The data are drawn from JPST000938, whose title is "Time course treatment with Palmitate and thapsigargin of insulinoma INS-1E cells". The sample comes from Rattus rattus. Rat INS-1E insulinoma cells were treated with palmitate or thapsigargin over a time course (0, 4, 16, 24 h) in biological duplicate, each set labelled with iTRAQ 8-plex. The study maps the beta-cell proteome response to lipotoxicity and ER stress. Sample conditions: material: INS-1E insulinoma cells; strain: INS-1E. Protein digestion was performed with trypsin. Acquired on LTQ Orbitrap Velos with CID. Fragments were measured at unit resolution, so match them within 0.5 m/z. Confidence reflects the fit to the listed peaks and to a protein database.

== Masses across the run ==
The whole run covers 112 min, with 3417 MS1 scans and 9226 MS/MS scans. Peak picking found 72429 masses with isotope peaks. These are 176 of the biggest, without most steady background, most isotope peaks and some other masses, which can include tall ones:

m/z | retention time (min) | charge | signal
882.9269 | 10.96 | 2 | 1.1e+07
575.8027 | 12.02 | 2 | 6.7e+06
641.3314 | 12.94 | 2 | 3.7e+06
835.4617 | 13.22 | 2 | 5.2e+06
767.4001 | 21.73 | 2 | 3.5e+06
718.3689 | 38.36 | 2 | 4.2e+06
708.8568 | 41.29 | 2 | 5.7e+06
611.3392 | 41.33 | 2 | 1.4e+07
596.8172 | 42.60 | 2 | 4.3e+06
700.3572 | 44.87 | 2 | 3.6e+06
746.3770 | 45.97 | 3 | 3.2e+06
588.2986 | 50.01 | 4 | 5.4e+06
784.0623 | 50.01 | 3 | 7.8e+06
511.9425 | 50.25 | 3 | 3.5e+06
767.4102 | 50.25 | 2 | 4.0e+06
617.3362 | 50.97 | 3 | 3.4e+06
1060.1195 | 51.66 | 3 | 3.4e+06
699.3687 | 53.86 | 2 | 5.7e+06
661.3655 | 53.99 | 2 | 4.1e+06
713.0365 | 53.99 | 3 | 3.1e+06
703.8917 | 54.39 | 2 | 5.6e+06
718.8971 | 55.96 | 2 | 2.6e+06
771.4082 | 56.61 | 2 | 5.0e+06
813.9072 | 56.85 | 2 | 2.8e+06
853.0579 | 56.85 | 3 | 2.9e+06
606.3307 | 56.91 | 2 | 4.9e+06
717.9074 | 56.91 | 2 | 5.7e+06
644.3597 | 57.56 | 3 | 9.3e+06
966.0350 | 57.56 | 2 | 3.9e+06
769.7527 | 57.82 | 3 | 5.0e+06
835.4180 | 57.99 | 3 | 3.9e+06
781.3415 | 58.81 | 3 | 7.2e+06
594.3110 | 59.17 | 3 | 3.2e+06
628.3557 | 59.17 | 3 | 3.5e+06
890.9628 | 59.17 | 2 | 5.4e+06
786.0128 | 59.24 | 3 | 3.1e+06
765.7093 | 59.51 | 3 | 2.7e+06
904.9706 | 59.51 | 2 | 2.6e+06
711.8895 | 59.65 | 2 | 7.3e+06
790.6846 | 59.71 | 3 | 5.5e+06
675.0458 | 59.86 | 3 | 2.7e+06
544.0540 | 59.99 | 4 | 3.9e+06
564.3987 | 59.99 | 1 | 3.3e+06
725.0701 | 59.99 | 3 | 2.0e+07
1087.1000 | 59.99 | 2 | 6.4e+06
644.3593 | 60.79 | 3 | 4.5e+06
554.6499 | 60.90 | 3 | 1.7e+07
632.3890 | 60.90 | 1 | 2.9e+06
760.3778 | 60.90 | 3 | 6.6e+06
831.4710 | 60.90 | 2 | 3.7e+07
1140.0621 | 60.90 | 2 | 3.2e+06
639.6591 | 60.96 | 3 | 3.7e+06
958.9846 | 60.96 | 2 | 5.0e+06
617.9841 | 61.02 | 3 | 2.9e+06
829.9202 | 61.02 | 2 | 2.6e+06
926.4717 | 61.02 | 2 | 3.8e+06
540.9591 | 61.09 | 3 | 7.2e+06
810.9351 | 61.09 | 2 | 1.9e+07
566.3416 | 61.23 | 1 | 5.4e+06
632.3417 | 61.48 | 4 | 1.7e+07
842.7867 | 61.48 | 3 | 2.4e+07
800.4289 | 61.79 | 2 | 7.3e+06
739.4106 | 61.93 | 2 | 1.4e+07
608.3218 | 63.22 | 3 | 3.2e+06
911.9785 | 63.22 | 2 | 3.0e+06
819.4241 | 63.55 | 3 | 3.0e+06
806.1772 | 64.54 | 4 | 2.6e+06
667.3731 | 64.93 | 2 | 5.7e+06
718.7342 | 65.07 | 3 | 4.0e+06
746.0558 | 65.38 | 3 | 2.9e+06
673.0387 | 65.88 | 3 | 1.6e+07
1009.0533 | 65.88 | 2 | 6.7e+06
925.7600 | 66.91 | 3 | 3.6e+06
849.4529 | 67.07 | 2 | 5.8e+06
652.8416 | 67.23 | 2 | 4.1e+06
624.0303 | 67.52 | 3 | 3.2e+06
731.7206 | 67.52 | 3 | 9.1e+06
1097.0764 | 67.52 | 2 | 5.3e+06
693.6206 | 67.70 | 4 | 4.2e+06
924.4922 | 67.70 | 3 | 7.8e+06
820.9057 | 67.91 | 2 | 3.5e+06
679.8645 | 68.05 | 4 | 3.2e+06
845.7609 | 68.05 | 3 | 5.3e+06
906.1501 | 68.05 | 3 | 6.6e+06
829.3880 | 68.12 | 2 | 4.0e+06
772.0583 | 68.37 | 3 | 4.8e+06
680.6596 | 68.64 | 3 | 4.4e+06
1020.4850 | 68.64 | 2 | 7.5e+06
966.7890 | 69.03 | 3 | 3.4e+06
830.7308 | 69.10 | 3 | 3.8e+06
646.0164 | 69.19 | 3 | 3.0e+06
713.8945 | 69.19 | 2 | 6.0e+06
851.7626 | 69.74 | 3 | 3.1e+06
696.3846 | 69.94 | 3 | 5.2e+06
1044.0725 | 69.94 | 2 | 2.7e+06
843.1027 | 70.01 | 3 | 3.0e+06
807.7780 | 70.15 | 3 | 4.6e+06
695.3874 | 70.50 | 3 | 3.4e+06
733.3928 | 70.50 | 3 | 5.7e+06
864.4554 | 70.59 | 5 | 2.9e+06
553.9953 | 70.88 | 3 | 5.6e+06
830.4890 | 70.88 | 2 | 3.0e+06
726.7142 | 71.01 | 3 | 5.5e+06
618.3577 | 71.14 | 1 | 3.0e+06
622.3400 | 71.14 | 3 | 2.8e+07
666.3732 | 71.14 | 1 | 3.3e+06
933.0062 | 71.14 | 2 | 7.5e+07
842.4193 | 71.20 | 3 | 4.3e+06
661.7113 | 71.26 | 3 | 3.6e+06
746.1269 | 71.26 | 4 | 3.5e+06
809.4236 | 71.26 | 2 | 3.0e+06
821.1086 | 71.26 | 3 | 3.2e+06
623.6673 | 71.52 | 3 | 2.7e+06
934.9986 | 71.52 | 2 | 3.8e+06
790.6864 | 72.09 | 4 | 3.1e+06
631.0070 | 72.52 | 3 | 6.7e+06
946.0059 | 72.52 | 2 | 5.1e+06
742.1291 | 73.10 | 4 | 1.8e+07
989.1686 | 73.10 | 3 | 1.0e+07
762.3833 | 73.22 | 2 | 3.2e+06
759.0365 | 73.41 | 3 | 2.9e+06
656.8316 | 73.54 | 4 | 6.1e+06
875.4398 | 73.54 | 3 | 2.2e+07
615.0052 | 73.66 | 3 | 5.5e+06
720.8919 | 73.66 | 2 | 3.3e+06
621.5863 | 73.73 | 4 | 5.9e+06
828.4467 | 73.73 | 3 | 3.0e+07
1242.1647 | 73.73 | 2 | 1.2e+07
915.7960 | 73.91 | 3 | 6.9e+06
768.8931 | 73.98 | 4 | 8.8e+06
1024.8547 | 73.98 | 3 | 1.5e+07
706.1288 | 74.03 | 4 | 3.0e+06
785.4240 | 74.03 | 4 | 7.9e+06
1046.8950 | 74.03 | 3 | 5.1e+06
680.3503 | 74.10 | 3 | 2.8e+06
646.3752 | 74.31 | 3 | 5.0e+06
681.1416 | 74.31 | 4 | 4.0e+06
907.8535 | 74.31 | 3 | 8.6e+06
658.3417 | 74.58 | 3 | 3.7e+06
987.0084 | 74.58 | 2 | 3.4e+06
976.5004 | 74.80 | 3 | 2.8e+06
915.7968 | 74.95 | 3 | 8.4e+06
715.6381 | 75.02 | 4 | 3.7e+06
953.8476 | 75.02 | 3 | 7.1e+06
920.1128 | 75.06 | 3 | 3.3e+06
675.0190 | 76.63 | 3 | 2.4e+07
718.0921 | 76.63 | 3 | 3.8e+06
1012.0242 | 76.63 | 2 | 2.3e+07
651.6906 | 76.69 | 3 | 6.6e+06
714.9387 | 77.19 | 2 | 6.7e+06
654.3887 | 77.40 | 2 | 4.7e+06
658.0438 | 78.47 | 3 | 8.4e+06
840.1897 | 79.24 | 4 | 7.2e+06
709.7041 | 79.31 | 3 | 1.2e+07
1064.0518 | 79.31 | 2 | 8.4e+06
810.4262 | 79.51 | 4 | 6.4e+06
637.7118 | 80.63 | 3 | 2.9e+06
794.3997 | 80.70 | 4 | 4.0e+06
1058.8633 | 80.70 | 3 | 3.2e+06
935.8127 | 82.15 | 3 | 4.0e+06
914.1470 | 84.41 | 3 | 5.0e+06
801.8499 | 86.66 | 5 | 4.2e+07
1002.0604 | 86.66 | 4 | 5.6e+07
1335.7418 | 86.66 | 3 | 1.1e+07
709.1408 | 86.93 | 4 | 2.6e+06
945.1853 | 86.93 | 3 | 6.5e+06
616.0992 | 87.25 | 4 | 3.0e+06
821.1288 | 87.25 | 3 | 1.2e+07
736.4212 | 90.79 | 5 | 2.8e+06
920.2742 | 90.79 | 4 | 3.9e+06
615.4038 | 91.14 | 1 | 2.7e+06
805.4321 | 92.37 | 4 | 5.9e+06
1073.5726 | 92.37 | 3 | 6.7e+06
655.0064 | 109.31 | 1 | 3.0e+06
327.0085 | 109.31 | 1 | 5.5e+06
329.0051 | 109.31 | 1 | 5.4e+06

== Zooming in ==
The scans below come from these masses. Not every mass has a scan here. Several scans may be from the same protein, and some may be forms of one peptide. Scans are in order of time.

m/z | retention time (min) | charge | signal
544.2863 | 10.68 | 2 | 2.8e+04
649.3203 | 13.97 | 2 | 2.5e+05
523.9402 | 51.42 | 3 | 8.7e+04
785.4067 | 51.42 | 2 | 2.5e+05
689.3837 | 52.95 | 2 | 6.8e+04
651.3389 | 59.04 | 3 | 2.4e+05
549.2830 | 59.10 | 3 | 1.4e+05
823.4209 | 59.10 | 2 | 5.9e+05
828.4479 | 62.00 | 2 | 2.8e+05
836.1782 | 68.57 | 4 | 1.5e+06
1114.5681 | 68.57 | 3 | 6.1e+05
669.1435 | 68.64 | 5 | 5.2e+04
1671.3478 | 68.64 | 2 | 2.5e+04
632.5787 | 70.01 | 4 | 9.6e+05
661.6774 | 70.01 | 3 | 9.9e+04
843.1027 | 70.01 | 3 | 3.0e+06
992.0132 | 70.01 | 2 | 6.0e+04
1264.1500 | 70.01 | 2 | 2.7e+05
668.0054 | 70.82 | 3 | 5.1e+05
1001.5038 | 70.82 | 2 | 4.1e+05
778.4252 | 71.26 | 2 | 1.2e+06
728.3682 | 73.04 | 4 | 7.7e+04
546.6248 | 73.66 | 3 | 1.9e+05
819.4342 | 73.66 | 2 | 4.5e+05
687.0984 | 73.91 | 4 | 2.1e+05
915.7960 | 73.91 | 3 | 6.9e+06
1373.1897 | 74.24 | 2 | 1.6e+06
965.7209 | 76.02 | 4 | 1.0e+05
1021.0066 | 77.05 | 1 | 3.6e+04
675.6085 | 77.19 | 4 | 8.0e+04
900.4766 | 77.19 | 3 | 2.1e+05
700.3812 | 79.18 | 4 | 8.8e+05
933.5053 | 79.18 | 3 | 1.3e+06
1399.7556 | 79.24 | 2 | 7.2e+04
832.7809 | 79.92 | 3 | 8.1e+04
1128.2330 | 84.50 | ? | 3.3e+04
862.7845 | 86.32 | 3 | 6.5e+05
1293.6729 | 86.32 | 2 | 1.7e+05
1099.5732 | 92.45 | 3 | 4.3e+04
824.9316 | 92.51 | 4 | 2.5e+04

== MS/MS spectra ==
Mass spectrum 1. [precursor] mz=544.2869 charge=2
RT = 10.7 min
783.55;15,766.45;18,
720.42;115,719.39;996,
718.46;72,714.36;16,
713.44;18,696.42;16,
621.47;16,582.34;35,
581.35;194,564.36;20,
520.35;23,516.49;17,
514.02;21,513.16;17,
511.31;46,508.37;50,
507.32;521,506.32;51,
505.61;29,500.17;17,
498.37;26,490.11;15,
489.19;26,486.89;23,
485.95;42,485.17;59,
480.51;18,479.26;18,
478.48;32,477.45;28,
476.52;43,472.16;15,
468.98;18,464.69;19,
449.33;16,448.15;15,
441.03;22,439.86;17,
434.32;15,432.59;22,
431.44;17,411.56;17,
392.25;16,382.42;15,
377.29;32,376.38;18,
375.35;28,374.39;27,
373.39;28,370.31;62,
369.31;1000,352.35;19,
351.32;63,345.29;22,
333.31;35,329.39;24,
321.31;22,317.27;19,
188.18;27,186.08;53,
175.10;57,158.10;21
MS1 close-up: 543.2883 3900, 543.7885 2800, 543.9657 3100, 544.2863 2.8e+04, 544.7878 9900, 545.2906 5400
Potential peptides:
#1 [+304.2054]-SDPDPPR: 80%
#2 something unlisted: 20%
Protein: HCLS1-associated protein X-1 (Hax1, Q7TSE9, Rattus norvegicus), if the peptide is right
Annotation:
m/z 369.31: y3
m/z 719.39: b4
m/z 507.32: b2
m/z 581.35: y5
m/z 720.42: b4 M+1
m/z 351.32: y3-H2O
m/z 370.31: y3 M+1
m/z 175.10: y1
m/z 508.37: b2 M+1
m/z 582.34: y5 M+1
m/z 158.10: y1-NH3
m/z 564.36: y5-NH3
m/z 352.35: y3-H2O M+1

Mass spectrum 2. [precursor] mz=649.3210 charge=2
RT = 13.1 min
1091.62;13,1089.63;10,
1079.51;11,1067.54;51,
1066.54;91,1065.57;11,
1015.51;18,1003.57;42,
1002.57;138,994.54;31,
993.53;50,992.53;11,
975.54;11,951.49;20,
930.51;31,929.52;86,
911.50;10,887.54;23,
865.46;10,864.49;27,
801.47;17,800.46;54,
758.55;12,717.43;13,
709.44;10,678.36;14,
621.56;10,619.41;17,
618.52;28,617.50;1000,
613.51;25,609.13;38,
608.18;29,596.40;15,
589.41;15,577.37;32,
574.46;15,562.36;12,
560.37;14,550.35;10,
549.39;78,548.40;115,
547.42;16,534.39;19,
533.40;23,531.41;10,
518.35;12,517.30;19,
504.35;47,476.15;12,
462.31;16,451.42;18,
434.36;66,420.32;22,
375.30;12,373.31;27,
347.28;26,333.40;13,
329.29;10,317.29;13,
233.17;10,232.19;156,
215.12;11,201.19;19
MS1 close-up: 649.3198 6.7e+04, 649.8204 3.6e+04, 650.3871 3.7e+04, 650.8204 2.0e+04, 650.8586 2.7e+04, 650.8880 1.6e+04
Potential peptides:
#1 [+304.2054]-EM[+15.9949]QLEDGR: 90%
Protein: von Willebrand factor A domain-containing protein 8 (Vwa8, A0A0G2K3W1, Rattus norvegicus)
Annotation:
m/z 232.19: y2
m/z 1066.54: b6
m/z 434.36: b1
m/z 1067.54: b6 M+1
m/z 864.49: y7
m/z 347.28: y3
m/z 865.46: y7 M+1

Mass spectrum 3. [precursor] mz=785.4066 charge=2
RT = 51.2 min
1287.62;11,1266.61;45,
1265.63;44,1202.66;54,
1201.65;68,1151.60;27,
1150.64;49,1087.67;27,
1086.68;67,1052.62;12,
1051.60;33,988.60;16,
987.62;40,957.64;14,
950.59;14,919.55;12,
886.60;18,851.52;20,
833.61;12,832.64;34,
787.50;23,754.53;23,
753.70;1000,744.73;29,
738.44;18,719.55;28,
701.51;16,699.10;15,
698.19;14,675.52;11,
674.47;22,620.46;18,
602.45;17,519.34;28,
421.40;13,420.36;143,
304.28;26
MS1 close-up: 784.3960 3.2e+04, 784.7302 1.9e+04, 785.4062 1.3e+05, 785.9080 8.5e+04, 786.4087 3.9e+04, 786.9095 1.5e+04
Potential peptides:
#1 [+304.2054]-DVTVLSM[+15.9949]AEER: 99%
Protein: Zinc finger protein 638 (Zfp638, A0ABK0LYF2, Rattus norvegicus)
Annotation:
m/z 420.36: b1
m/z 1150.64: y10
m/z 832.64: b5
m/z 1051.60: y9
m/z 519.34: b2
m/z 719.55: b4
m/z 1151.60: y10 M+1
m/z 304.28: y2
m/z 851.52: y7
m/z 620.46: b3
m/z 602.45: b3-H2O
m/z 701.51: b4-H2O
m/z 421.40: b1 M+1
m/z 1052.62: y9 M+1

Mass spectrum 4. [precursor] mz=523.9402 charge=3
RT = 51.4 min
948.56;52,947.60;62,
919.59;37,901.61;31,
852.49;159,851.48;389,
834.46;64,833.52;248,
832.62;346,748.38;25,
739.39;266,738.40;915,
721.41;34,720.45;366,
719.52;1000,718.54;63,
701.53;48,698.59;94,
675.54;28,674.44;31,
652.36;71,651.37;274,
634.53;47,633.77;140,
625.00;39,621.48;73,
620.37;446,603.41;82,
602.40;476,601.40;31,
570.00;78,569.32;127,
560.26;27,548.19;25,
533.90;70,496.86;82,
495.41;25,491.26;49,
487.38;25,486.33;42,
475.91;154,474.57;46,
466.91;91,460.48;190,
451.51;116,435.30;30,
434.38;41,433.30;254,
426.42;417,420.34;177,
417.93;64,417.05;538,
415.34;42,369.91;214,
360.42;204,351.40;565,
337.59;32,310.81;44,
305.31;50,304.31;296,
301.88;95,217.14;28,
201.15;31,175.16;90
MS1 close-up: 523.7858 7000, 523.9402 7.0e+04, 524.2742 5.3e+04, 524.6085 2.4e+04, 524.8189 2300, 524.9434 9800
The same neutral mass as scan 3, at another charge and at about the same time. Recurring here: scan 3's b1, b3, b4, b5, y2 and y7.
Potential peptides:
#1 [+304.2054]-DVTVLSM[+15.9949]AEER: 99%
Protein: Zinc finger protein 638 (Zfp638, A0ABK0LYF2, Rattus norvegicus)
Annotation:
m/z 719.52: b4
m/z 738.40: y6
m/z 417.05: b5 2+
m/z 602.40: b3-H2O
m/z 620.37: b3
m/z 426.42: y7 2+
m/z 851.48: y7
m/z 720.45: b4 M+1
m/z 832.62: b5
m/z 304.31: y2
m/z 651.37: y5
m/z 739.39: y6 M+1
m/z 433.30: y3
m/z 369.91: y6 2+
m/z 360.42: b4 2+
m/z 460.48: b6 2+
m/z 420.34: b1
m/z 852.49: y7 M+1
m/z 475.91: y8 2+
m/z 633.77: b9 2+
m/z 569.32: b8 2+
m/z 451.51: b6-H2O 2+
m/z 698.59: b10 2+
m/z 466.91: y8-H2O 2+
m/z 175.16: y1
m/z 603.41: b3-H2O M+1
m/z 621.48: b3 M+1
m/z 652.36: y5 M+1
m/z 533.90: b7 2+
m/z 701.53: b4-H2O
m/z 486.33: y4-H2O
m/z 415.34: y3-H2O
m/z 434.38: y3 M+1
m/z 919.59: b6
m/z 901.61: b6-H2O

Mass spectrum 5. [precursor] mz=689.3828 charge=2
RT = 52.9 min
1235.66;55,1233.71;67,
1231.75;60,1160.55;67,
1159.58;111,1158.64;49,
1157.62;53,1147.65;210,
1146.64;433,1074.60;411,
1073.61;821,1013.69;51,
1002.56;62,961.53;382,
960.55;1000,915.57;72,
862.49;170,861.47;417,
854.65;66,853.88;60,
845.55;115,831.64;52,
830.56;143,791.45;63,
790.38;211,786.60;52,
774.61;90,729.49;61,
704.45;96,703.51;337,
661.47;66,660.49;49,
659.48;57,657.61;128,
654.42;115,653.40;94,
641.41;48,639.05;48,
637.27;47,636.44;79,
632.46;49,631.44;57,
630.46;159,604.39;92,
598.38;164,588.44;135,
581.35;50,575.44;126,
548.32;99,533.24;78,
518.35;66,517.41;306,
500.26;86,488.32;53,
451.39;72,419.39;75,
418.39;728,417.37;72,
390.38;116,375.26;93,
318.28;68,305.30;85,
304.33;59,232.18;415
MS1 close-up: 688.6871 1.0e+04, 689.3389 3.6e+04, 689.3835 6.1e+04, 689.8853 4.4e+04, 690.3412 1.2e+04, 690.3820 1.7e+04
Potential peptides:
#1 [+304.2054]-IVADAASVDGR: 99%
Protein: von Willebrand factor A domain-containing protein 8 (Vwa8, A0A0G2K3W1, Rattus norvegicus)
Annotation:
m/z 960.55: y10
m/z 418.39: b1
m/z 1146.64: b9
m/z 861.47: y9
m/z 232.18: y2
m/z 961.53: y10 M+1
m/z 703.51: b4
m/z 517.41: b2
m/z 790.38: y8
m/z 1147.65: b9 M+1
m/z 862.49: y9 M+1
m/z 588.44: b3
m/z 390.38: a1
m/z 845.55: b6
m/z 704.45: b4 M+1
m/z 604.39: y6
m/z 774.61: b5
m/z 533.24: y5
m/z 419.39: b1 M+1
m/z 915.57: b7-NH3
m/z 518.35: b2 M+1
m/z 791.45: y8 M+1
m/z 1013.69: b8-H2O

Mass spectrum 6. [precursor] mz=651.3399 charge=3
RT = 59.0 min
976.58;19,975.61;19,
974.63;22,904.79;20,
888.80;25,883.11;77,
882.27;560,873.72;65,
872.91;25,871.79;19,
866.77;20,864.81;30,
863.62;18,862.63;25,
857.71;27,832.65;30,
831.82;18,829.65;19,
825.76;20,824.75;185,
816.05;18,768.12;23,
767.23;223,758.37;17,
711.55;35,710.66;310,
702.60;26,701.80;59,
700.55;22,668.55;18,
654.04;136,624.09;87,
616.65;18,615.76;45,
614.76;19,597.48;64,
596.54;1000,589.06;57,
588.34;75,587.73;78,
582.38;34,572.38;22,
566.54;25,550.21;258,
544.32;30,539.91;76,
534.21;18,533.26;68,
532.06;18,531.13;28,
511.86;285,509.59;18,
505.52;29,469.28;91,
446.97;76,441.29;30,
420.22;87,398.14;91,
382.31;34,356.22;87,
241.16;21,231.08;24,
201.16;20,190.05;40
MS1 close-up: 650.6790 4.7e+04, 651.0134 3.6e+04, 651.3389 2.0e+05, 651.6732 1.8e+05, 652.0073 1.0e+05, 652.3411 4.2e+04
Potential peptides:
#1 [+42.0106]-M[+15.9949]DDLLDLGEEK[+304.2054]RR: 99%
Protein: Intraflagellar transport 43 (Ift43, A0A8I5ZRK4, Rattus norvegicus)
Annotation:
m/z 596.54: y7 2+
m/z 882.27: y12 2+
m/z 710.66: y9 2+
m/z 550.21: y11 3+
m/z 767.23: y10 2+
m/z 824.75: y11 2+
m/z 654.04: y8 2+
m/z 398.14: y7 3+
m/z 420.22: b3
m/z 539.91: y6 2+
m/z 533.26: b4
m/z 190.05: b1
m/z 534.21: b4 M+1

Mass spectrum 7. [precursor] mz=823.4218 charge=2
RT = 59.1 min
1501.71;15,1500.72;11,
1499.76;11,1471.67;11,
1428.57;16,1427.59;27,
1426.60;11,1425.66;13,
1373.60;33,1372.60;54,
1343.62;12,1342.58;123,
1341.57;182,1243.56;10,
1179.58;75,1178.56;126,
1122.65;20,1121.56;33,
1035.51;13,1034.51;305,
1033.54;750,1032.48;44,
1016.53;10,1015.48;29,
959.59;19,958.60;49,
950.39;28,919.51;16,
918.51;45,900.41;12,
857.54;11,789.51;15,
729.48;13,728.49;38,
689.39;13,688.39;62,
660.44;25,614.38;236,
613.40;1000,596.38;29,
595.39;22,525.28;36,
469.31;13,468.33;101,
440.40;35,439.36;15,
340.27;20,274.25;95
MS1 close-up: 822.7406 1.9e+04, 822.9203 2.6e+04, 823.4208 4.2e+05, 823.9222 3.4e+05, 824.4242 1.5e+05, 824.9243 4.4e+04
Potential peptides:
#1 [+304.2054]-YGYTEDPLEVR: 99%
Protein: Zinc finger protein 638 (Zfp638, A0ABK0LYF2, Rattus norvegicus)
Annotation:
m/z 613.40: y5
m/z 1033.54: b6
m/z 1034.51: b6 M+1
m/z 614.38: y5 M+1
m/z 1178.56: y10
m/z 468.33: b1
m/z 274.25: y2
m/z 1179.58: y10 M+1
m/z 688.39: b3
m/z 1372.60: b9
m/z 958.60: y8
m/z 918.51: b5
m/z 728.49: y6
m/z 525.28: b2
m/z 440.40: a1
m/z 1121.56: y9
m/z 1373.60: b9 M+1
m/z 1015.48: b6-H2O
m/z 596.38: y5-NH3
m/z 660.44: a3
m/z 595.39: y5-H2O
m/z 1122.65: y9 M+1
m/z 959.59: y8 M+1
m/z 919.51: b5 M+1
m/z 729.48: y6 M+1
m/z 689.39: b3 M+1
m/z 469.31: b1 M+1

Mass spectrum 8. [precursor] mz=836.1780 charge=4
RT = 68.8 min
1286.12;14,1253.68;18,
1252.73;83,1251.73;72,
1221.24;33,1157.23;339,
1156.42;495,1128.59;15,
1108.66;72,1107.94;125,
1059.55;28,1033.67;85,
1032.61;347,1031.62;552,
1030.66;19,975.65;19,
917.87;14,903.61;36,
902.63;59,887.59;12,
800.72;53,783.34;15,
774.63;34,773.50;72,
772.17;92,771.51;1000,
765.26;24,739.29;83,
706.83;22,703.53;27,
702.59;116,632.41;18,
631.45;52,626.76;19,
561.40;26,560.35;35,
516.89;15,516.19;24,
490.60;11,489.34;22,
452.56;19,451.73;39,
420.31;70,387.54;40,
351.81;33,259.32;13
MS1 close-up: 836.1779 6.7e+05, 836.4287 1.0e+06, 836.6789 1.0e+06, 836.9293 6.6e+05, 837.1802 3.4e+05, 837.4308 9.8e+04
Potential peptides:
#1 [+304.2054]-ALAAAAEEPPPADTPAASVSAFDLGEQRER: 90%
Protein: Centromere protein V (Cenpv, D4A9A3, Rattus norvegicus)
Annotation:
m/z 771.51: y22 3+
m/z 1031.62: b8
m/z 1156.42: y22 2+
m/z 1032.61: b8 M+1
m/z 1107.94: y21 2+
m/z 702.59: b5
m/z 773.50: b6
m/z 902.63: b7
m/z 631.45: b4
m/z 903.61: b7 M+1
m/z 560.35: b3
m/z 703.53: b5 M+1
m/z 489.34: b2
m/z 632.41: b4 M+1

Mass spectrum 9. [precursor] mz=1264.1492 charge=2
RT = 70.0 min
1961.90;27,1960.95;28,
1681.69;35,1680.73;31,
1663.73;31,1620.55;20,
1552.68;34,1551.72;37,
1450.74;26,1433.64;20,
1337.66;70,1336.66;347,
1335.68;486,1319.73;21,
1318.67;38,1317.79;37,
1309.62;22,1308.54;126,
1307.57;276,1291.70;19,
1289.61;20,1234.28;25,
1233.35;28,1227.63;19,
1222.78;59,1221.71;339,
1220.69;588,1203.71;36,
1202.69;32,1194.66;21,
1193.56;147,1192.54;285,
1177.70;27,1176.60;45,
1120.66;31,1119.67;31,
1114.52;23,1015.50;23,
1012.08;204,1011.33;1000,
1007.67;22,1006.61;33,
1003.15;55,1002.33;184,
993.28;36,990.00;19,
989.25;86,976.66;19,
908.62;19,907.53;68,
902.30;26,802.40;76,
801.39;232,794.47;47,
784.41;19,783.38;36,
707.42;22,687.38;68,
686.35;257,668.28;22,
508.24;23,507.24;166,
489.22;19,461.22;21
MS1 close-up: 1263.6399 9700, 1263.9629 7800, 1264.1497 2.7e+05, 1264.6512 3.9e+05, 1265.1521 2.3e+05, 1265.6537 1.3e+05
Potential peptides:
#1 [+304.2054]-SDPSRETDDTLVLSFVGQTR: 99%
Protein: a variant or close relative of DNA damage-binding protein 1 (Ddb1, Q9ESW0, Rattus norvegicus)
Annotation:
m/z 1011.33: y18 2+
m/z 1220.69: y11
m/z 1335.68: y12
m/z 1336.66: y12 M+1
m/z 1221.71: y11 M+1
m/z 1192.54: b8
m/z 1307.57: b9
m/z 507.24: b2
m/z 1193.56: b8 M+1
m/z 1308.54: b9 M+1
m/z 907.53: y8
m/z 794.47: y7
m/z 1318.67: y12-NH3
m/z 1317.79: y12-H2O
m/z 1551.72: y14
m/z 1203.71: y11-NH3
m/z 1681.69: y15 M+1
m/z 1552.68: y14 M+1
m/z 1006.61: y9
m/z 1202.69: y11-H2O
m/z 1680.73: y15
m/z 1663.73: y15-NH3
m/z 1119.67: y10
m/z 1450.74: y13
m/z 508.24: b2 M+1
m/z 707.42: y6
m/z 668.28: y12 2+
m/z 1007.67: y9 M+1
m/z 461.22: y4
m/z 1319.73: y12-NH3 M+1
m/z 1433.64: y13-NH3
m/z 1289.61: b9-H2O
m/z 908.62: y8 M+1
m/z 489.22: b2-H2O

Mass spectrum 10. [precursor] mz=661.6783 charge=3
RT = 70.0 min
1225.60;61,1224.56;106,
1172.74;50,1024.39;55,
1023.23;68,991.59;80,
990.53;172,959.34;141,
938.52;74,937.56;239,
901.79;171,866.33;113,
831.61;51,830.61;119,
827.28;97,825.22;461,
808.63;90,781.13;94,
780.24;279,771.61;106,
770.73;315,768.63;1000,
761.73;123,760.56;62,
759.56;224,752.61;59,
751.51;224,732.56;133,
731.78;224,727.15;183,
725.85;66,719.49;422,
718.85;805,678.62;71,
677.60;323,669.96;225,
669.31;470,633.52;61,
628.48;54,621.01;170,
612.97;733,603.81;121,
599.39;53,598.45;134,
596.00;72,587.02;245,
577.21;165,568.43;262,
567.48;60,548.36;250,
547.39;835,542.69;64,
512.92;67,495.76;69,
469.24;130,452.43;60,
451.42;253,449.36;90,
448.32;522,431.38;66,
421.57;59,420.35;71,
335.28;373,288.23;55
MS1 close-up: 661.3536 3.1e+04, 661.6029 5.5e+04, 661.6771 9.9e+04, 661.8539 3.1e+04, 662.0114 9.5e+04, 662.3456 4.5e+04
Potential peptides:
#1 [+304.2054]-DM[+15.9949]ALGESEALVVLC[+57.0215]R: 99%
Protein: URB1 ribosome biogenesis homolog (Urb1, D4A7S4, Rattus norvegicus)
Annotation:
m/z 768.63: b12 2+
m/z 547.39: y4
m/z 718.85: b11 2+
m/z 612.97: b9 2+
m/z 448.32: y3
m/z 669.31: b10 2+
m/z 825.22: b13 2+
m/z 335.28: y2
m/z 568.43: b8-H2O 2+
m/z 548.36: y4 M+1
m/z 937.56: b6
m/z 759.56: y6
m/z 751.51: b4
m/z 830.61: y7
m/z 1224.56: b9
m/z 808.63: b5
m/z 449.36: y3 M+1
m/z 938.52: b6 M+1
m/z 420.35: b1
m/z 512.92: b7 2+
m/z 431.38: y3-NH3
m/z 760.56: y6 M+1
m/z 1225.60: b9 M+1
m/z 567.48: b2
m/z 752.61: b4 M+1
m/z 628.48: y5-H2O
m/z 831.61: y7 M+1

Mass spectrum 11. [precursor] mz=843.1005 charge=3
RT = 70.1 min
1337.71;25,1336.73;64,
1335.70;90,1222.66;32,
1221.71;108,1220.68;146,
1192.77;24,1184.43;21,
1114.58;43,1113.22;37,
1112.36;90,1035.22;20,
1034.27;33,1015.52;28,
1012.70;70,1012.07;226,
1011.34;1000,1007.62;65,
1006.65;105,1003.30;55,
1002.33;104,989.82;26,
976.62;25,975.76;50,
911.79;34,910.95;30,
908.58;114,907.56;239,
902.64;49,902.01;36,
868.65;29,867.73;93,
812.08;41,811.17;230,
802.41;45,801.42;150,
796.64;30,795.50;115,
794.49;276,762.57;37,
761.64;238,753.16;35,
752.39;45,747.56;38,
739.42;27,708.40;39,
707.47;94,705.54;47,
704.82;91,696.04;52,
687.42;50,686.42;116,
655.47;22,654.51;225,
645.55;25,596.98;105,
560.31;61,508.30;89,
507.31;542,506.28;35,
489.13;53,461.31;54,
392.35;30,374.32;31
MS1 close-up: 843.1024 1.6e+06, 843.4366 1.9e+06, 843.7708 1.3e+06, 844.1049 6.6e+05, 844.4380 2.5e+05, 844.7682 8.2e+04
Same neutral mass as scan 9, at another charge and at about the same time. Shared peaks include scan 9's y4, y6, y7, y8, y9, y11, y12 and y18 2+.
Potential peptides:
#1 [+304.2054]-SDPSRETDDTLVLSFVGQTR: 99%
Protein: a variant or close relative of DNA damage-binding protein 1 (Ddb1, Q9ESW0, Rattus norvegicus)
Annotation:
m/z 1011.34: y18 2+
m/z 507.31: b2
m/z 794.49: y7
m/z 907.56: y8
m/z 761.64: b11 2+
m/z 811.17: b12 2+
m/z 654.51: b9 2+
m/z 1220.68: y11
m/z 795.50: y7 M+1
m/z 908.58: y8 M+1
m/z 1221.71: y11 M+1
m/z 596.98: b8 2+
m/z 1006.65: y9
m/z 707.47: y6
m/z 867.73: b13 2+
m/z 704.82: b10 2+
m/z 1335.70: y12
m/z 508.30: b2 M+1
m/z 1007.62: y9 M+1
m/z 1336.73: y12 M+1
m/z 461.31: y4
m/z 708.40: y6 M+1
m/z 1034.27: b16 2+
m/z 392.35: b1
m/z 1192.77: b8

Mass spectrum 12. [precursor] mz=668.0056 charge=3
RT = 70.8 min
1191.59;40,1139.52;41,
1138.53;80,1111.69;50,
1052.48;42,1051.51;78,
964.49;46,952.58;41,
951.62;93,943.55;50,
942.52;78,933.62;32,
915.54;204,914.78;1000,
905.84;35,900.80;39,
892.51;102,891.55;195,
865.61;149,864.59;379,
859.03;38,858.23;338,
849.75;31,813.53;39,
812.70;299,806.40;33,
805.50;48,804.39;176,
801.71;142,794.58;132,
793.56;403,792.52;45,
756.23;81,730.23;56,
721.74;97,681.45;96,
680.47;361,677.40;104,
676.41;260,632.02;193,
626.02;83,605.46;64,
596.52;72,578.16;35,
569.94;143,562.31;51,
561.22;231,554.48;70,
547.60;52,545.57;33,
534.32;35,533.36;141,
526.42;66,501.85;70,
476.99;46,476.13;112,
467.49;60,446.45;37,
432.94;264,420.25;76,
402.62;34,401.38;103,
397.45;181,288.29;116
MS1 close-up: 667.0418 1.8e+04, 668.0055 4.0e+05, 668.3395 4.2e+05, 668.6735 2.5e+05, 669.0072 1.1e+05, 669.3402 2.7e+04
Potential peptides:
#1 [+304.2054]-DLFLASC[+57.0215]SQDC[+57.0215]LIR: 99%
Protein: Elongator complex protein 2 (Elp2, Q496Z0, Rattus norvegicus)
Annotation:
m/z 914.78: b13 2+
m/z 793.56: b4
m/z 864.59: b5
m/z 680.47: b3
m/z 858.23: b12 2+
m/z 432.94: b5 2+
m/z 676.41: y5
m/z 891.55: y7
m/z 397.45: b4 2+
m/z 804.39: y6
m/z 865.61: b5 M+1
m/z 569.94: y9 2+
m/z 801.71: b11 2+
m/z 533.36: b2
m/z 794.58: b4 M+1
m/z 288.29: y2
m/z 677.40: y5 M+1
m/z 401.38: y3
m/z 892.51: y7 M+1
m/z 721.74: b10 2+
m/z 681.45: b3 M+1
m/z 951.62: b6
m/z 1138.53: y9
m/z 1051.51: y8
m/z 420.25: b1
m/z 526.42: y8 2+
m/z 605.46: y10 2+
m/z 1111.69: b7
m/z 805.50: y6 M+1
m/z 1052.48: y8 M+1
m/z 952.58: b6 M+1
m/z 1139.52: y9 M+1
m/z 1191.59: y10-H2O
m/z 446.45: y7 2+
m/z 534.32: b2 M+1
m/z 933.62: b6-H2O

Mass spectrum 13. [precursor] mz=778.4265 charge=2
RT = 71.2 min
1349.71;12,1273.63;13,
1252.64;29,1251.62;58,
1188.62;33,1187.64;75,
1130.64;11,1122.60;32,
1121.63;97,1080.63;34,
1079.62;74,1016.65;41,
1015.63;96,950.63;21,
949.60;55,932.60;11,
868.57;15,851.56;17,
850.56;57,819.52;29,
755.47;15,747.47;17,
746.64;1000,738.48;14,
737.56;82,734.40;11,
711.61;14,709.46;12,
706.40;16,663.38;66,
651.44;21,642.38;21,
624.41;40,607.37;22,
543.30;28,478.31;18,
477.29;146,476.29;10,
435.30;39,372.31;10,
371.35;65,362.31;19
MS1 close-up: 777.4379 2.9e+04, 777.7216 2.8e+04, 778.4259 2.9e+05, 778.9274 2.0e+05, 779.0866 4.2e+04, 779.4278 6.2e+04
Potential peptides:
#1 [+304.2054]-GDFILVGDLM[+15.9949]R: 99%
Protein: DNA damage-binding protein 1 (Ddb1, Q9ESW0, Rattus norvegicus)
Annotation:
m/z 477.29: b2
m/z 1121.63: b8
m/z 737.56: b4
m/z 1079.62: y9
m/z 850.56: b5
m/z 949.60: b6
m/z 624.41: b3
m/z 435.30: y3
m/z 1080.63: y9 M+1
m/z 1122.60: b8 M+1
m/z 819.52: y7
m/z 607.37: y5
m/z 950.63: b6 M+1
m/z 362.31: b1
m/z 478.31: b2 M+1
m/z 851.56: b5 M+1
m/z 738.48: b4 M+1

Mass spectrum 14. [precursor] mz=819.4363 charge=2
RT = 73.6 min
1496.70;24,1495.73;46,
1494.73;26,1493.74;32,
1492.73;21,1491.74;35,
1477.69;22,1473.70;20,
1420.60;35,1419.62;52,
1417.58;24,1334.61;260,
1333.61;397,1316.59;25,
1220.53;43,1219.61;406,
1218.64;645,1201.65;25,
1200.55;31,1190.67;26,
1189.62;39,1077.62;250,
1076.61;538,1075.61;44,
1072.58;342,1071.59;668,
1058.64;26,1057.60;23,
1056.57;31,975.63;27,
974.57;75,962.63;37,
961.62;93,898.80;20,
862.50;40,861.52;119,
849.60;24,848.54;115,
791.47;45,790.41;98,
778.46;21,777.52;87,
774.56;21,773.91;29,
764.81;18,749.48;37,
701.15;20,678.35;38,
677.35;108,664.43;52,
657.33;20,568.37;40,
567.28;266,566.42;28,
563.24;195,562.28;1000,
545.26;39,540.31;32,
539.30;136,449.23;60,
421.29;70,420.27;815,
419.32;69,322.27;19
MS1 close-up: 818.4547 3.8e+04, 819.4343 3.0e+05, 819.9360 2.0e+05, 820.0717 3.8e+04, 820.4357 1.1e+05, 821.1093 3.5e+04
Potential peptides:
#1 [+304.2054]-DFPLALDIGC[+57.0215]GR: 99%
Protein: Arginine-hydroxylase NDUFAF5, mitochondrial (Ndufaf5, B2GV71, Rattus norvegicus)
Annotation:
m/z 562.28: y5
m/z 420.27: b1
m/z 1071.59: y10
m/z 1218.64: y11
m/z 1076.61: b7
m/z 1219.61: y11 M+1
m/z 1072.58: y10 M+1
m/z 567.28: b2
m/z 1077.62: b7 M+1
m/z 563.24: y5 M+1
m/z 539.30: a2
m/z 861.52: y8
m/z 848.54: b5
m/z 677.35: y6
m/z 790.41: y7
m/z 961.62: b6
m/z 777.52: b4
m/z 974.57: y9
m/z 421.29: b1 M+1
m/z 449.23: y4
m/z 664.43: b3
m/z 791.47: y7 M+1
m/z 568.37: b2 M+1
m/z 862.50: y8 M+1
m/z 1189.62: b8
m/z 545.26: y5-NH3
m/z 678.35: y6 M+1
m/z 962.63: b6 M+1
m/z 749.48: a4
m/z 975.63: y9 M+1
m/z 1058.64: b7-H2O
m/z 1190.67: b8 M+1
m/z 849.60: b5 M+1
m/z 778.46: b4 M+1

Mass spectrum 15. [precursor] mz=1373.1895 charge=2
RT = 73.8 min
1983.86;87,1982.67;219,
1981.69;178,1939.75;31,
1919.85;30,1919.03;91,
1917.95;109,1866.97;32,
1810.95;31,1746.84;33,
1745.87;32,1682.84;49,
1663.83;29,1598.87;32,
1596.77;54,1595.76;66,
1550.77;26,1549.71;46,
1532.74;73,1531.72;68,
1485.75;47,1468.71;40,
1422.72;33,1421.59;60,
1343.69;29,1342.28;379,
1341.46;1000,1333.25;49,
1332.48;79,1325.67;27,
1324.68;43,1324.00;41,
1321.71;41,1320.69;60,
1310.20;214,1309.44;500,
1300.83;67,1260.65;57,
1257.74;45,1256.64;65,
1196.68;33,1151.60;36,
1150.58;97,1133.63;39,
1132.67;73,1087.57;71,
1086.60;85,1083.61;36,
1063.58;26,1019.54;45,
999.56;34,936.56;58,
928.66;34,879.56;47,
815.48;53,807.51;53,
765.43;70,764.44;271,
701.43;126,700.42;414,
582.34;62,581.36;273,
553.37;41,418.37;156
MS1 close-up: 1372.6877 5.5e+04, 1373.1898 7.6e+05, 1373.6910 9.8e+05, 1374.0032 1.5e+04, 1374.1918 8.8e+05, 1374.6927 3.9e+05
Potential peptides:
#1 [+304.2054]-IYPEEM[+15.9949]IQTGISAIDGM[+15.9949]NSIAR: 99%
Protein: V-type proton ATPase subunit B, brain isoform (Atp6v1b2, P62815, Rattus norvegicus)
Annotation:
m/z 581.36: b2
m/z 764.44: y7
m/z 418.37: b1
m/z 1150.58: y11
m/z 1132.67: y11-H2O
m/z 1532.74: y15-NH3
m/z 765.43: y7 M+1
m/z 1531.72: y15-H2O
m/z 1595.76: b11
m/z 582.34: b2 M+1
m/z 1421.59: y14
m/z 1320.69: y13
m/z 936.56: b5
m/z 1596.77: b11 M+1
m/z 807.51: b4
m/z 1682.84: b12
m/z 879.56: y8
m/z 1549.71: y15
m/z 1324.68: b8
m/z 553.37: a2
m/z 1321.71: y13 M+1
m/z 1083.61: b6
m/z 1151.60: y11 M+1
m/z 1422.72: y14 M+1
m/z 1196.68: b7
m/z 1866.97: b14
m/z 1325.67: b8 M+1
m/z 1063.58: y10
m/z 1550.77: y15 M+1

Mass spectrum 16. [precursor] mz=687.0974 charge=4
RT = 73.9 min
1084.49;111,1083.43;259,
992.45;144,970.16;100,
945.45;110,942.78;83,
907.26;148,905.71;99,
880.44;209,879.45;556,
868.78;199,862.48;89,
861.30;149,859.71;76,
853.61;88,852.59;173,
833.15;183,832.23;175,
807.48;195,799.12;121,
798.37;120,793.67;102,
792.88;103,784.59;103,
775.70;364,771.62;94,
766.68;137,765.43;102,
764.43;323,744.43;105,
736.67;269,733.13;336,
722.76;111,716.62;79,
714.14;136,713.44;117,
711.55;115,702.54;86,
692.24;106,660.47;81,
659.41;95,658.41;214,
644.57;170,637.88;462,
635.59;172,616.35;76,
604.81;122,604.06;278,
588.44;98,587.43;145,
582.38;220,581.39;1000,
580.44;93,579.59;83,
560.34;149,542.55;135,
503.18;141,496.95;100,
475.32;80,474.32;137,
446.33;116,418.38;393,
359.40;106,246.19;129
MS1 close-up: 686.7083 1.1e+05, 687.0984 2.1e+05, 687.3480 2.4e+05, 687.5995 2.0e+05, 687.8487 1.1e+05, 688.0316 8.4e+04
The same neutral mass as scan 15, at another charge and at about the same time. The peaks in common include scan 15's b1, b2, b4, y7 and y8.
Potential peptides:
#1 [+304.2054]-IYPEEM[+15.9949]IQTGISAIDGM[+15.9949]NSIAR: 99%
Protein: V-type proton ATPase subunit B, brain isoform (Atp6v1b2, P62815, Rattus norvegicus)
Annotation:
m/z 581.39: b2
m/z 879.45: y8
m/z 418.38: b1
m/z 775.70: y15 2+
m/z 764.43: y7
m/z 1083.43: b6 or y20 2+
m/z 582.38: b2 M+1
m/z 880.44: y8 M+1
m/z 807.48: b4
m/z 833.15: b12-H2O 2+
m/z 832.23: y16 2+
m/z 560.34: y5
m/z 992.45: y9
m/z 246.19: y2
m/z 798.37: b11 2+
m/z 446.33: y4
m/z 711.55: y14 2+
m/z 359.40: y3
m/z 765.43: y7 M+1
m/z 496.95: y9 2+
m/z 970.16: y18 2+
m/z 905.71: y17 2+

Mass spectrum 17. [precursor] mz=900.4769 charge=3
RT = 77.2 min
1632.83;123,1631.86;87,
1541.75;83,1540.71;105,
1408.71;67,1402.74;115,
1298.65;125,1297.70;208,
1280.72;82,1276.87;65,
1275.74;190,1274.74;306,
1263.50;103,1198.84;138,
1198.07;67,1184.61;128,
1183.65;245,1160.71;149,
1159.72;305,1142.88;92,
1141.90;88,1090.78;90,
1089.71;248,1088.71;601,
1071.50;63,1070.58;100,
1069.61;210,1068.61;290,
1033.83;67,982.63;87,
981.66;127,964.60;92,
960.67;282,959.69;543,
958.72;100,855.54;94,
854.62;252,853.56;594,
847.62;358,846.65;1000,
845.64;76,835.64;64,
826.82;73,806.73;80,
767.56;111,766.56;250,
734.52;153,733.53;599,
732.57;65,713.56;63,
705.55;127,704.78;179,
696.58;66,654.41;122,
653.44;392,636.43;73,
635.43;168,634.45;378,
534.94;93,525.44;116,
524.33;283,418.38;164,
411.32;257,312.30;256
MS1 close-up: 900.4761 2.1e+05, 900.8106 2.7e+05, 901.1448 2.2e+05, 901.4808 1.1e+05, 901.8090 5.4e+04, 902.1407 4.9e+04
Potential peptides:
#1 [+304.2054]-LTDVILEADQNDSQSLELVHR: 99%
Protein: Inositol-tetrakisphosphate 1-kinase (Itpk1, A0A0G2K7L4, Rattus norvegicus)
Annotation:
m/z 846.65: b5
m/z 1088.71: b7 or b17 2+
m/z 733.53: b4
m/z 853.56: y7
m/z 959.69: b6
m/z 653.44: y5
m/z 634.45: b3
m/z 847.62: b5 M+1
m/z 1274.74: b9
m/z 1159.72: b8
m/z 1068.61: y9
m/z 524.33: y4
m/z 960.67: b6 M+1
m/z 411.32: y3
m/z 312.30: y2
m/z 854.62: y7 M+1
m/z 766.56: y6
m/z 1183.65: y10
m/z 1069.61: y9 M+1
m/z 1297.70: y11
m/z 1275.74: b9 M+1
m/z 418.38: b1
m/z 734.52: b4 M+1
m/z 1160.71: b8 M+1
m/z 1184.61: y10 M+1
m/z 981.66: y8
m/z 1298.65: y11 M+1
m/z 654.41: y5 M+1
m/z 525.44: y4 M+1
m/z 1402.74: b10
m/z 767.56: y6 M+1
m/z 1540.71: y13
m/z 1263.50: b20 2+
m/z 958.72: b15-H2O 2+
m/z 534.94: y9 2+
m/z 964.60: y8-NH3
m/z 1141.90: y20 2+
m/z 1631.86: b12
m/z 982.63: y8 M+1
m/z 1541.75: y13 M+1
m/z 1280.72: y11-NH3
m/z 806.73: y14 2+
m/z 1033.83: y18 2+
m/z 1408.71: y12-NH3
m/z 835.64: y7-H2O
m/z 713.56: y12 2+

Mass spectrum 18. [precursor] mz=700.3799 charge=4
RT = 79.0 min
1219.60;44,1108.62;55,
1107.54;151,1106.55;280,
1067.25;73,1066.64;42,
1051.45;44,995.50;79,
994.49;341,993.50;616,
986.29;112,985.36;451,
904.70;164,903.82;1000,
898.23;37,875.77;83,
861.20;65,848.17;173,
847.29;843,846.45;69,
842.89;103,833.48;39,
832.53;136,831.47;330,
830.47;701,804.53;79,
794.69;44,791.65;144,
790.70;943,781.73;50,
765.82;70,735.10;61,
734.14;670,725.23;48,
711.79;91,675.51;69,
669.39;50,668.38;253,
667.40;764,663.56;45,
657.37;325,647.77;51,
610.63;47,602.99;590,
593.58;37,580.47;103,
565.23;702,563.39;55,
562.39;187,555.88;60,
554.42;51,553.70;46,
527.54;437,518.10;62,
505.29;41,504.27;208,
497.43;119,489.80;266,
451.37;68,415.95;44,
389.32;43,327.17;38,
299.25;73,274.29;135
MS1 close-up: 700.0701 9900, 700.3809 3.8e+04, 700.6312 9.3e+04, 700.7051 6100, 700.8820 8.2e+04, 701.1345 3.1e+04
Potential peptides:
#1 [+304.2054]-SAVLEDDK[+304.2054]LLLYYYDDVR: 99%
Protein: Long-chain-fatty-acid--CoA ligase 1 (Acsl1, P18163, Rattus norvegicus)
Annotation:
m/z 903.82: b11 2+
m/z 790.70: b9 2+
m/z 847.29: b10 2+
m/z 667.40: y5
m/z 830.47: y6
m/z 734.14: b8 2+
m/z 993.50: y7
m/z 985.36: b12 2+
m/z 994.49: y7 M+1
m/z 831.47: y6 M+1
m/z 1106.55: y8
m/z 668.38: y5 M+1
m/z 504.27: y4
m/z 562.39: b3
m/z 1107.54: y8 M+1
m/z 274.29: y2
m/z 497.43: y7 2+
m/z 804.53: b5
m/z 675.51: b4
m/z 563.39: b3 M+1
m/z 1219.60: y9
m/z 389.32: y3
m/z 1066.64: b13 2+
m/z 505.29: y4 M+1

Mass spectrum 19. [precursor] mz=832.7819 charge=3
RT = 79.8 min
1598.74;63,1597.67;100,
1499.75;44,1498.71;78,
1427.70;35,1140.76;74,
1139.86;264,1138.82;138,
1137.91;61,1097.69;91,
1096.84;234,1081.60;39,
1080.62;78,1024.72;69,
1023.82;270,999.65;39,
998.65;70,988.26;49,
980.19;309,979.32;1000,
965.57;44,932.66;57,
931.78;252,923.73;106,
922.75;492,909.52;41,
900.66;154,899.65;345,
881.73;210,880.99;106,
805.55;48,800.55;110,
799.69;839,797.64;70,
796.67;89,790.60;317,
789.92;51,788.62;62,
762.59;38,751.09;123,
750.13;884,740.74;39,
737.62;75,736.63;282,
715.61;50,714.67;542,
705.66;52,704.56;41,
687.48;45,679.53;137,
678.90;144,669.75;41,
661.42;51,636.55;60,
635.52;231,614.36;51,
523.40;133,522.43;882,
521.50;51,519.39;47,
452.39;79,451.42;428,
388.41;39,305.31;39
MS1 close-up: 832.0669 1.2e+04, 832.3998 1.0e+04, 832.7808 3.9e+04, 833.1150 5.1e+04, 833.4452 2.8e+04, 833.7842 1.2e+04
Potential peptides:
#1 [+304.2054]-TLTESEDFEAAVYTLAK[+304.2054]: 99%
Protein: N-acylethanolamine-hydrolyzing acid amidase (Naaa, Q5KTC7, Rattus norvegicus)
Annotation:
m/z 979.32: b15-H2O 2+
m/z 750.13: b11 2+
m/z 522.43: y2
m/z 799.69: b12 2+
m/z 714.67: b10 2+
m/z 922.75: b14-H2O 2+
m/z 451.42: y1
m/z 899.65: y5
m/z 790.60: b12-H2O 2+
m/z 736.63: y4
m/z 1023.82: b16 2+
m/z 931.78: b14 2+
m/z 635.52: y3
m/z 900.66: y5 M+1
m/z 678.90: b9 2+
m/z 523.40: y2 M+1
m/z 880.99: b13 2+
m/z 452.39: y1 M+1
m/z 1080.62: b7
m/z 1498.71: b11
m/z 737.62: y4 M+1
m/z 998.65: y6
m/z 636.55: y3 M+1
m/z 614.36: b8 2+
m/z 988.26: b15 2+
m/z 519.39: b2
m/z 1499.75: b11 M+1
m/z 965.57: b6
m/z 1081.60: b7 M+1
m/z 999.65: y6 M+1
m/z 1427.70: b10

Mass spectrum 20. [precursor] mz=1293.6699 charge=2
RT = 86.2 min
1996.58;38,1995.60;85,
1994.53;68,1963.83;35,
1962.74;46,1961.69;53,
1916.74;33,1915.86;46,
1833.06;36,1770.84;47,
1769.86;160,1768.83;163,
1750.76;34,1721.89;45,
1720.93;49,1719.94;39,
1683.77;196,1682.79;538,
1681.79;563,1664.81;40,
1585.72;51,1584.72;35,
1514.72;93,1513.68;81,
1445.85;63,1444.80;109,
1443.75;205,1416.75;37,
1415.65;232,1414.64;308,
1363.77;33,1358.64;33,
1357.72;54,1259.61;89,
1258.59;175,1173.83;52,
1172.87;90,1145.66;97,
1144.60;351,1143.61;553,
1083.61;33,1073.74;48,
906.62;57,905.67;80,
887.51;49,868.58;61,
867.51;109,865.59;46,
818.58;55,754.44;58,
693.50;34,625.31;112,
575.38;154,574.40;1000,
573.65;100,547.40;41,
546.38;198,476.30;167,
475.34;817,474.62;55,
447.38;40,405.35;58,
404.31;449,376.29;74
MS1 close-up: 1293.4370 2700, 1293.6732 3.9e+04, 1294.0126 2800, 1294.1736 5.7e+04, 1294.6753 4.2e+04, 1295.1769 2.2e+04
Potential peptides:
#1 [+304.2054]-VAVPFSPAVGVDFELESFSER: 99%
Protein: Carboxypeptidase E (Cpe, P15087, Rattus norvegicus)
Annotation:
m/z 574.40: b3
m/z 475.34: b2
m/z 1681.79: y15
m/z 1143.61: y9
m/z 1682.79: y15 M+1
m/z 404.31: b1
m/z 1144.60: y9 M+1
m/z 1414.64: y12
m/z 1415.65: y12 M+1
m/z 1443.75: b12
m/z 546.38: a3
m/z 1258.59: y10
m/z 476.30: b2 M+1
m/z 1768.83: y16
m/z 1769.86: y16 M+1
m/z 575.38: b3 M+1
m/z 625.31: y5
m/z 1444.80: b12 M+1
m/z 867.51: y7
m/z 1514.72: y13 M+1
m/z 1172.87: b9
m/z 1259.61: y10 M+1
m/z 1513.68: y13
m/z 905.67: b6
m/z 376.29: a1
m/z 868.58: y7 M+1
m/z 754.44: y6
m/z 405.35: b1 M+1
m/z 906.62: b6 M+1
m/z 818.58: b5
m/z 1357.72: y11
m/z 1173.83: b9 M+1
m/z 1720.93: b14 M+1
m/z 887.51: b6-H2O
m/z 1073.74: b8
m/z 1915.86: y17
m/z 1664.81: y15-NH3
m/z 447.38: a2
m/z 1719.94: b14
m/z 1833.06: b15
m/z 1584.72: y14
m/z 1750.76: y16-H2O
m/z 1916.74: y17 M+1
m/z 1358.64: y11 M+1

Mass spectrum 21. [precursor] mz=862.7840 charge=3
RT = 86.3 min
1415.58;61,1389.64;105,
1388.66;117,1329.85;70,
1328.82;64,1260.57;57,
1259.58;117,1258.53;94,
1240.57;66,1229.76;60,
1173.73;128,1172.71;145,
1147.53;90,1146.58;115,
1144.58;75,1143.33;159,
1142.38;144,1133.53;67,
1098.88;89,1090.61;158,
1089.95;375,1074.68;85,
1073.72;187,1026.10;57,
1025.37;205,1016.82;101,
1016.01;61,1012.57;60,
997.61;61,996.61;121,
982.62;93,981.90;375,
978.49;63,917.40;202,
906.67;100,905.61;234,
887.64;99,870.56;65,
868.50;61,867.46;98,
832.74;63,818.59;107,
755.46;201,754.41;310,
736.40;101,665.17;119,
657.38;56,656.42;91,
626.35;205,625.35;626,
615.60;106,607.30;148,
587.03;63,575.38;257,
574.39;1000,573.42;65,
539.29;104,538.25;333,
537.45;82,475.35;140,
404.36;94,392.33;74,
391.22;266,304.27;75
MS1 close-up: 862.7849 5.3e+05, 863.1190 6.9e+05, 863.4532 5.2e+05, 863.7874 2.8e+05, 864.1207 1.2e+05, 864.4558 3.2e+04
Same neutral mass as scan 20, at another charge and at about the same time. The peaks in common include that scan's b5, b6, b8, b9, y5, y6, y7 and y10.
Potential peptides:
#1 [+304.2054]-VAVPFSPAVGVDFELESFSER: 99%
Protein: Carboxypeptidase E (Cpe, P15087, Rattus norvegicus)
Annotation:
m/z 574.39: b3
m/z 625.35: y5
m/z 1089.95: b18-H2O 2+
m/z 981.90: b16 2+
m/z 538.25: y4
m/z 754.41: y6
m/z 391.22: y3
m/z 575.38: b3 M+1
m/z 905.61: b6
m/z 626.35: y5 M+1
m/z 1025.37: b17 2+
m/z 917.40: b15 2+
m/z 1073.72: b8
m/z 607.30: y5-H2O
m/z 1172.71: b9
m/z 1142.38: b19 2+
m/z 475.35: b2
m/z 1173.73: b9 M+1
m/z 996.61: y8
m/z 665.17: b11 2+
m/z 818.59: b5
m/z 615.60: b10 2+
m/z 539.29: y4 M+1
m/z 736.40: y6-H2O
m/z 906.67: b6 M+1
m/z 887.64: b6-H2O
m/z 867.46: y7
m/z 404.36: b1
m/z 1258.53: y10
m/z 1098.88: b18 2+
m/z 1074.68: b8 M+1
m/z 537.45: b8 2+
m/z 304.27: y2
m/z 392.33: y3 M+1
m/z 1240.57: y10-H2O
m/z 1328.82: b11
m/z 587.03: b9 2+
m/z 978.49: y8-H2O
m/z 1016.01: b17-H2O 2+
m/z 868.50: y7 M+1
m/z 997.61: y8 M+1
m/z 1229.76: b10

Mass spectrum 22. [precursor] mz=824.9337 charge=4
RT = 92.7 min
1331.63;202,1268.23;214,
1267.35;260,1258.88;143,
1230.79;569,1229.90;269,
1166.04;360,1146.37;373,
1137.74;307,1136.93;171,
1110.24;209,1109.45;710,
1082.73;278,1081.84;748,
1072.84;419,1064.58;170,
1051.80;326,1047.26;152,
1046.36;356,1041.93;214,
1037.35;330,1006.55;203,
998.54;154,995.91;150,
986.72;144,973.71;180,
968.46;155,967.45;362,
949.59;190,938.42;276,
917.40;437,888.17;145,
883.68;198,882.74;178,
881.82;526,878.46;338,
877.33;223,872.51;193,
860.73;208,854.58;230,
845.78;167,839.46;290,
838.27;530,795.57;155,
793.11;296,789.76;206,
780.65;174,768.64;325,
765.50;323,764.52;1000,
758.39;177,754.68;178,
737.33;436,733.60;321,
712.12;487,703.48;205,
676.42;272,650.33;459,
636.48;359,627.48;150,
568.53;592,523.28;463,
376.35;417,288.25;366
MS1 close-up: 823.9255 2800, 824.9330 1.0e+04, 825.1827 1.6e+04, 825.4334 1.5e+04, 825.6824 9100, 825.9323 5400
Potential peptides:
#1 [+304.2054]-AFLQGGQEATDIALLLRDLETSC[+57.0215]SDIR: 99%
Protein: Dynactin subunit 1 (Dctn1, P28023, Rattus norvegicus)
Annotation:
m/z 764.52: b4
m/z 1081.84: y19 2+
m/z 1109.45: b18 2+
m/z 838.27: y7
m/z 881.82: y15 2+
m/z 523.28: b2
m/z 650.33: y5
m/z 917.40: b15 2+
m/z 737.33: y6
m/z 376.35: b1
m/z 1146.37: y20 2+
m/z 288.25: y2
m/z 967.45: y8
m/z 1166.04: b19 2+
m/z 636.48: b3
m/z 1046.36: y18 2+
m/z 878.46: b6
m/z 1051.80: b17 2+
m/z 765.50: b4 M+1
m/z 839.46: y7 M+1
m/z 938.42: y16 2+
m/z 676.42: y11 2+
m/z 1267.35: y23 2+
m/z 860.73: b14 2+
m/z 789.76: y13 2+
m/z 1006.55: b7
m/z 1331.63: y24 2+
m/z 872.51: y15-H2O 2+
m/z 973.71: b16 2+
m/z 780.65: y13-H2O 2+
m/z 968.46: y8 M+1
m/z 995.91: y17 2+
m/z 888.17: y24 3+
m/z 986.72: y17-H2O 2+

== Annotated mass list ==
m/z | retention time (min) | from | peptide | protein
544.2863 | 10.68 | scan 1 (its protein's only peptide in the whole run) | [+304.2054]-SDPDPPR (uncertain) | Hax1, if the peptide is right (rests on one peptide)
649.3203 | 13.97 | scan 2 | [+304.2054]-EM[+15.9949]QLEDGR | Vwa8
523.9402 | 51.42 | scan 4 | [+304.2054]-DVTVLSM[+15.9949]AEER | Zfp638
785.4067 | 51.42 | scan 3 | [+304.2054]-DVTVLSM[+15.9949]AEER | Zfp638
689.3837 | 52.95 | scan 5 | [+304.2054]-IVADAASVDGR | Vwa8
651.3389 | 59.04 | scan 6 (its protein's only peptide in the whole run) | [+42.0106]-M[+15.9949]DDLLDLGEEK[+304.2054]RR | Ift43 (rests on one peptide)
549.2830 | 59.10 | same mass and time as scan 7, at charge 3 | [+304.2054]-YGYTEDPLEVR | Zfp638
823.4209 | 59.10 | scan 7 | [+304.2054]-YGYTEDPLEVR | Zfp638
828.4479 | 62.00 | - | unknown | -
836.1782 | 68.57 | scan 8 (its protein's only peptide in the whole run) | [+304.2054]-ALAAAAEEPPPADTPAASVSAFDLGEQRER | Cenpv (rests on one peptide)
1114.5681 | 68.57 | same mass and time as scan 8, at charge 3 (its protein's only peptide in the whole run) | [+304.2054]-ALAAAAEEPPPADTPAASVSAFDLGEQRER | Cenpv (rests on one peptide)
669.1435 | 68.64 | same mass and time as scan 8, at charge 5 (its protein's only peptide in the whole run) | [+304.2054]-ALAAAAEEPPPADTPAASVSAFDLGEQRER | Cenpv (rests on one peptide)
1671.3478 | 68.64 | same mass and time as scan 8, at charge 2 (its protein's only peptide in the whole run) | [+304.2054]-ALAAAAEEPPPADTPAASVSAFDLGEQRER | Cenpv (rests on one peptide)
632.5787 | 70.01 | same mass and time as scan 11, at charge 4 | [+304.2054]-SDPSRETDDTLVLSFVGQTR | a variant or close relative of Ddb1
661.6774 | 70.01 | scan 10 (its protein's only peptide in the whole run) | [+304.2054]-DM[+15.9949]ALGESEALVVLC[+57.0215]R | Urb1 (rests on one peptide)
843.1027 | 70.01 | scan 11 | [+304.2054]-SDPSRETDDTLVLSFVGQTR | a variant or close relative of Ddb1
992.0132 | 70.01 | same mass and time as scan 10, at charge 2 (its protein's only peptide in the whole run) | [+304.2054]-DM[+15.9949]ALGESEALVVLC[+57.0215]R | Urb1 (rests on one peptide)
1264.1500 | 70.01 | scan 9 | [+304.2054]-SDPSRETDDTLVLSFVGQTR | a variant or close relative of Ddb1
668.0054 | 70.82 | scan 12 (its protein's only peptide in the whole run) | [+304.2054]-DLFLASC[+57.0215]SQDC[+57.0215]LIR | Elp2 (rests on one peptide)
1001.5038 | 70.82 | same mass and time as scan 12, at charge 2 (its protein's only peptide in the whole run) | [+304.2054]-DLFLASC[+57.0215]SQDC[+57.0215]LIR | Elp2 (rests on one peptide)
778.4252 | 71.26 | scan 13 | [+304.2054]-GDFILVGDLM[+15.9949]R | Ddb1
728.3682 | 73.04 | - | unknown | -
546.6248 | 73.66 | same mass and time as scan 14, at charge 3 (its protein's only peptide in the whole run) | [+304.2054]-DFPLALDIGC[+57.0215]GR | Ndufaf5 (rests on one peptide)
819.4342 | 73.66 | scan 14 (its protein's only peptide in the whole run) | [+304.2054]-DFPLALDIGC[+57.0215]GR | Ndufaf5 (rests on one peptide)
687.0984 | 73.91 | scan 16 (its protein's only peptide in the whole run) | [+304.2054]-IYPEEM[+15.9949]IQTGISAIDGM[+15.9949]NSIAR | Atp6v1b2 (rests on one peptide)
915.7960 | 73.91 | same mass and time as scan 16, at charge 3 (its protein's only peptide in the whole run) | [+304.2054]-IYPEEM[+15.9949]IQTGISAIDGM[+15.9949]NSIAR | Atp6v1b2 (rests on one peptide)
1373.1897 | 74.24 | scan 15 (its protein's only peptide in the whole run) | [+304.2054]-IYPEEM[+15.9949]IQTGISAIDGM[+15.9949]NSIAR | Atp6v1b2 (rests on one peptide)
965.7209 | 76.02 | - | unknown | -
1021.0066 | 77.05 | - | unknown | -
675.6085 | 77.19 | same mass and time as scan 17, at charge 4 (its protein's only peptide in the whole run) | [+304.2054]-LTDVILEADQNDSQSLELVHR | Itpk1 (rests on one peptide)
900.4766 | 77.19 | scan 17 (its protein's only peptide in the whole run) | [+304.2054]-LTDVILEADQNDSQSLELVHR | Itpk1 (rests on one peptide)
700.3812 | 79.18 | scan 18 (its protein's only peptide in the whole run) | [+304.2054]-SAVLEDDK[+304.2054]LLLYYYDDVR | Acsl1 (rests on one peptide)
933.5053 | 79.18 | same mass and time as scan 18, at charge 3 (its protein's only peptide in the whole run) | [+304.2054]-SAVLEDDK[+304.2054]LLLYYYDDVR | Acsl1 (rests on one peptide)
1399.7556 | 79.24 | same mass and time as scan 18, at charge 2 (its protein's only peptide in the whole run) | [+304.2054]-SAVLEDDK[+304.2054]LLLYYYDDVR | Acsl1 (rests on one peptide)
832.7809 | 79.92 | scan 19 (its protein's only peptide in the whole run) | [+304.2054]-TLTESEDFEAAVYTLAK[+304.2054] | Naaa (rests on one peptide)
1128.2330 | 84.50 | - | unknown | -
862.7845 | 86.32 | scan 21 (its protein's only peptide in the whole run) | [+304.2054]-VAVPFSPAVGVDFELESFSER | Cpe (rests on one peptide)
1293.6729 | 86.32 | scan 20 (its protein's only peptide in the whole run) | [+304.2054]-VAVPFSPAVGVDFELESFSER | Cpe (rests on one peptide)
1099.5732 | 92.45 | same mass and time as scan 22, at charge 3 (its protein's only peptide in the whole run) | [+304.2054]-AFLQGGQEATDIALLLRDLETSC[+57.0215]SDIR | Dctn1 (rests on one peptide)
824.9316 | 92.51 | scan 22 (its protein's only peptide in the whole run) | [+304.2054]-AFLQGGQEATDIALLLRDLETSC[+57.0215]SDIR | Dctn1 (rests on one peptide)

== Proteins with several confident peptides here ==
- Scans 2 and 5: 2 peptides of von Willebrand factor A domain-containing protein 8 (Vwa8, A0A0G2K3W1, Rattus norvegicus). These scans cover residues 196-203 and 876-886 of its 1905 residues.
- Scans 3, 4 and 7: 2 peptides of Zinc finger protein 638 (Zfp638, A0ABK0LYF2, Rattus norvegicus). These scans cover residues 313-323 and 1747-1757 of its 2017 residues.
- Scans 9, 11 and 13: 2 peptides of DNA damage-binding protein 1 (Ddb1, Q9ESW0, Rattus norvegicus) or of its close relatives.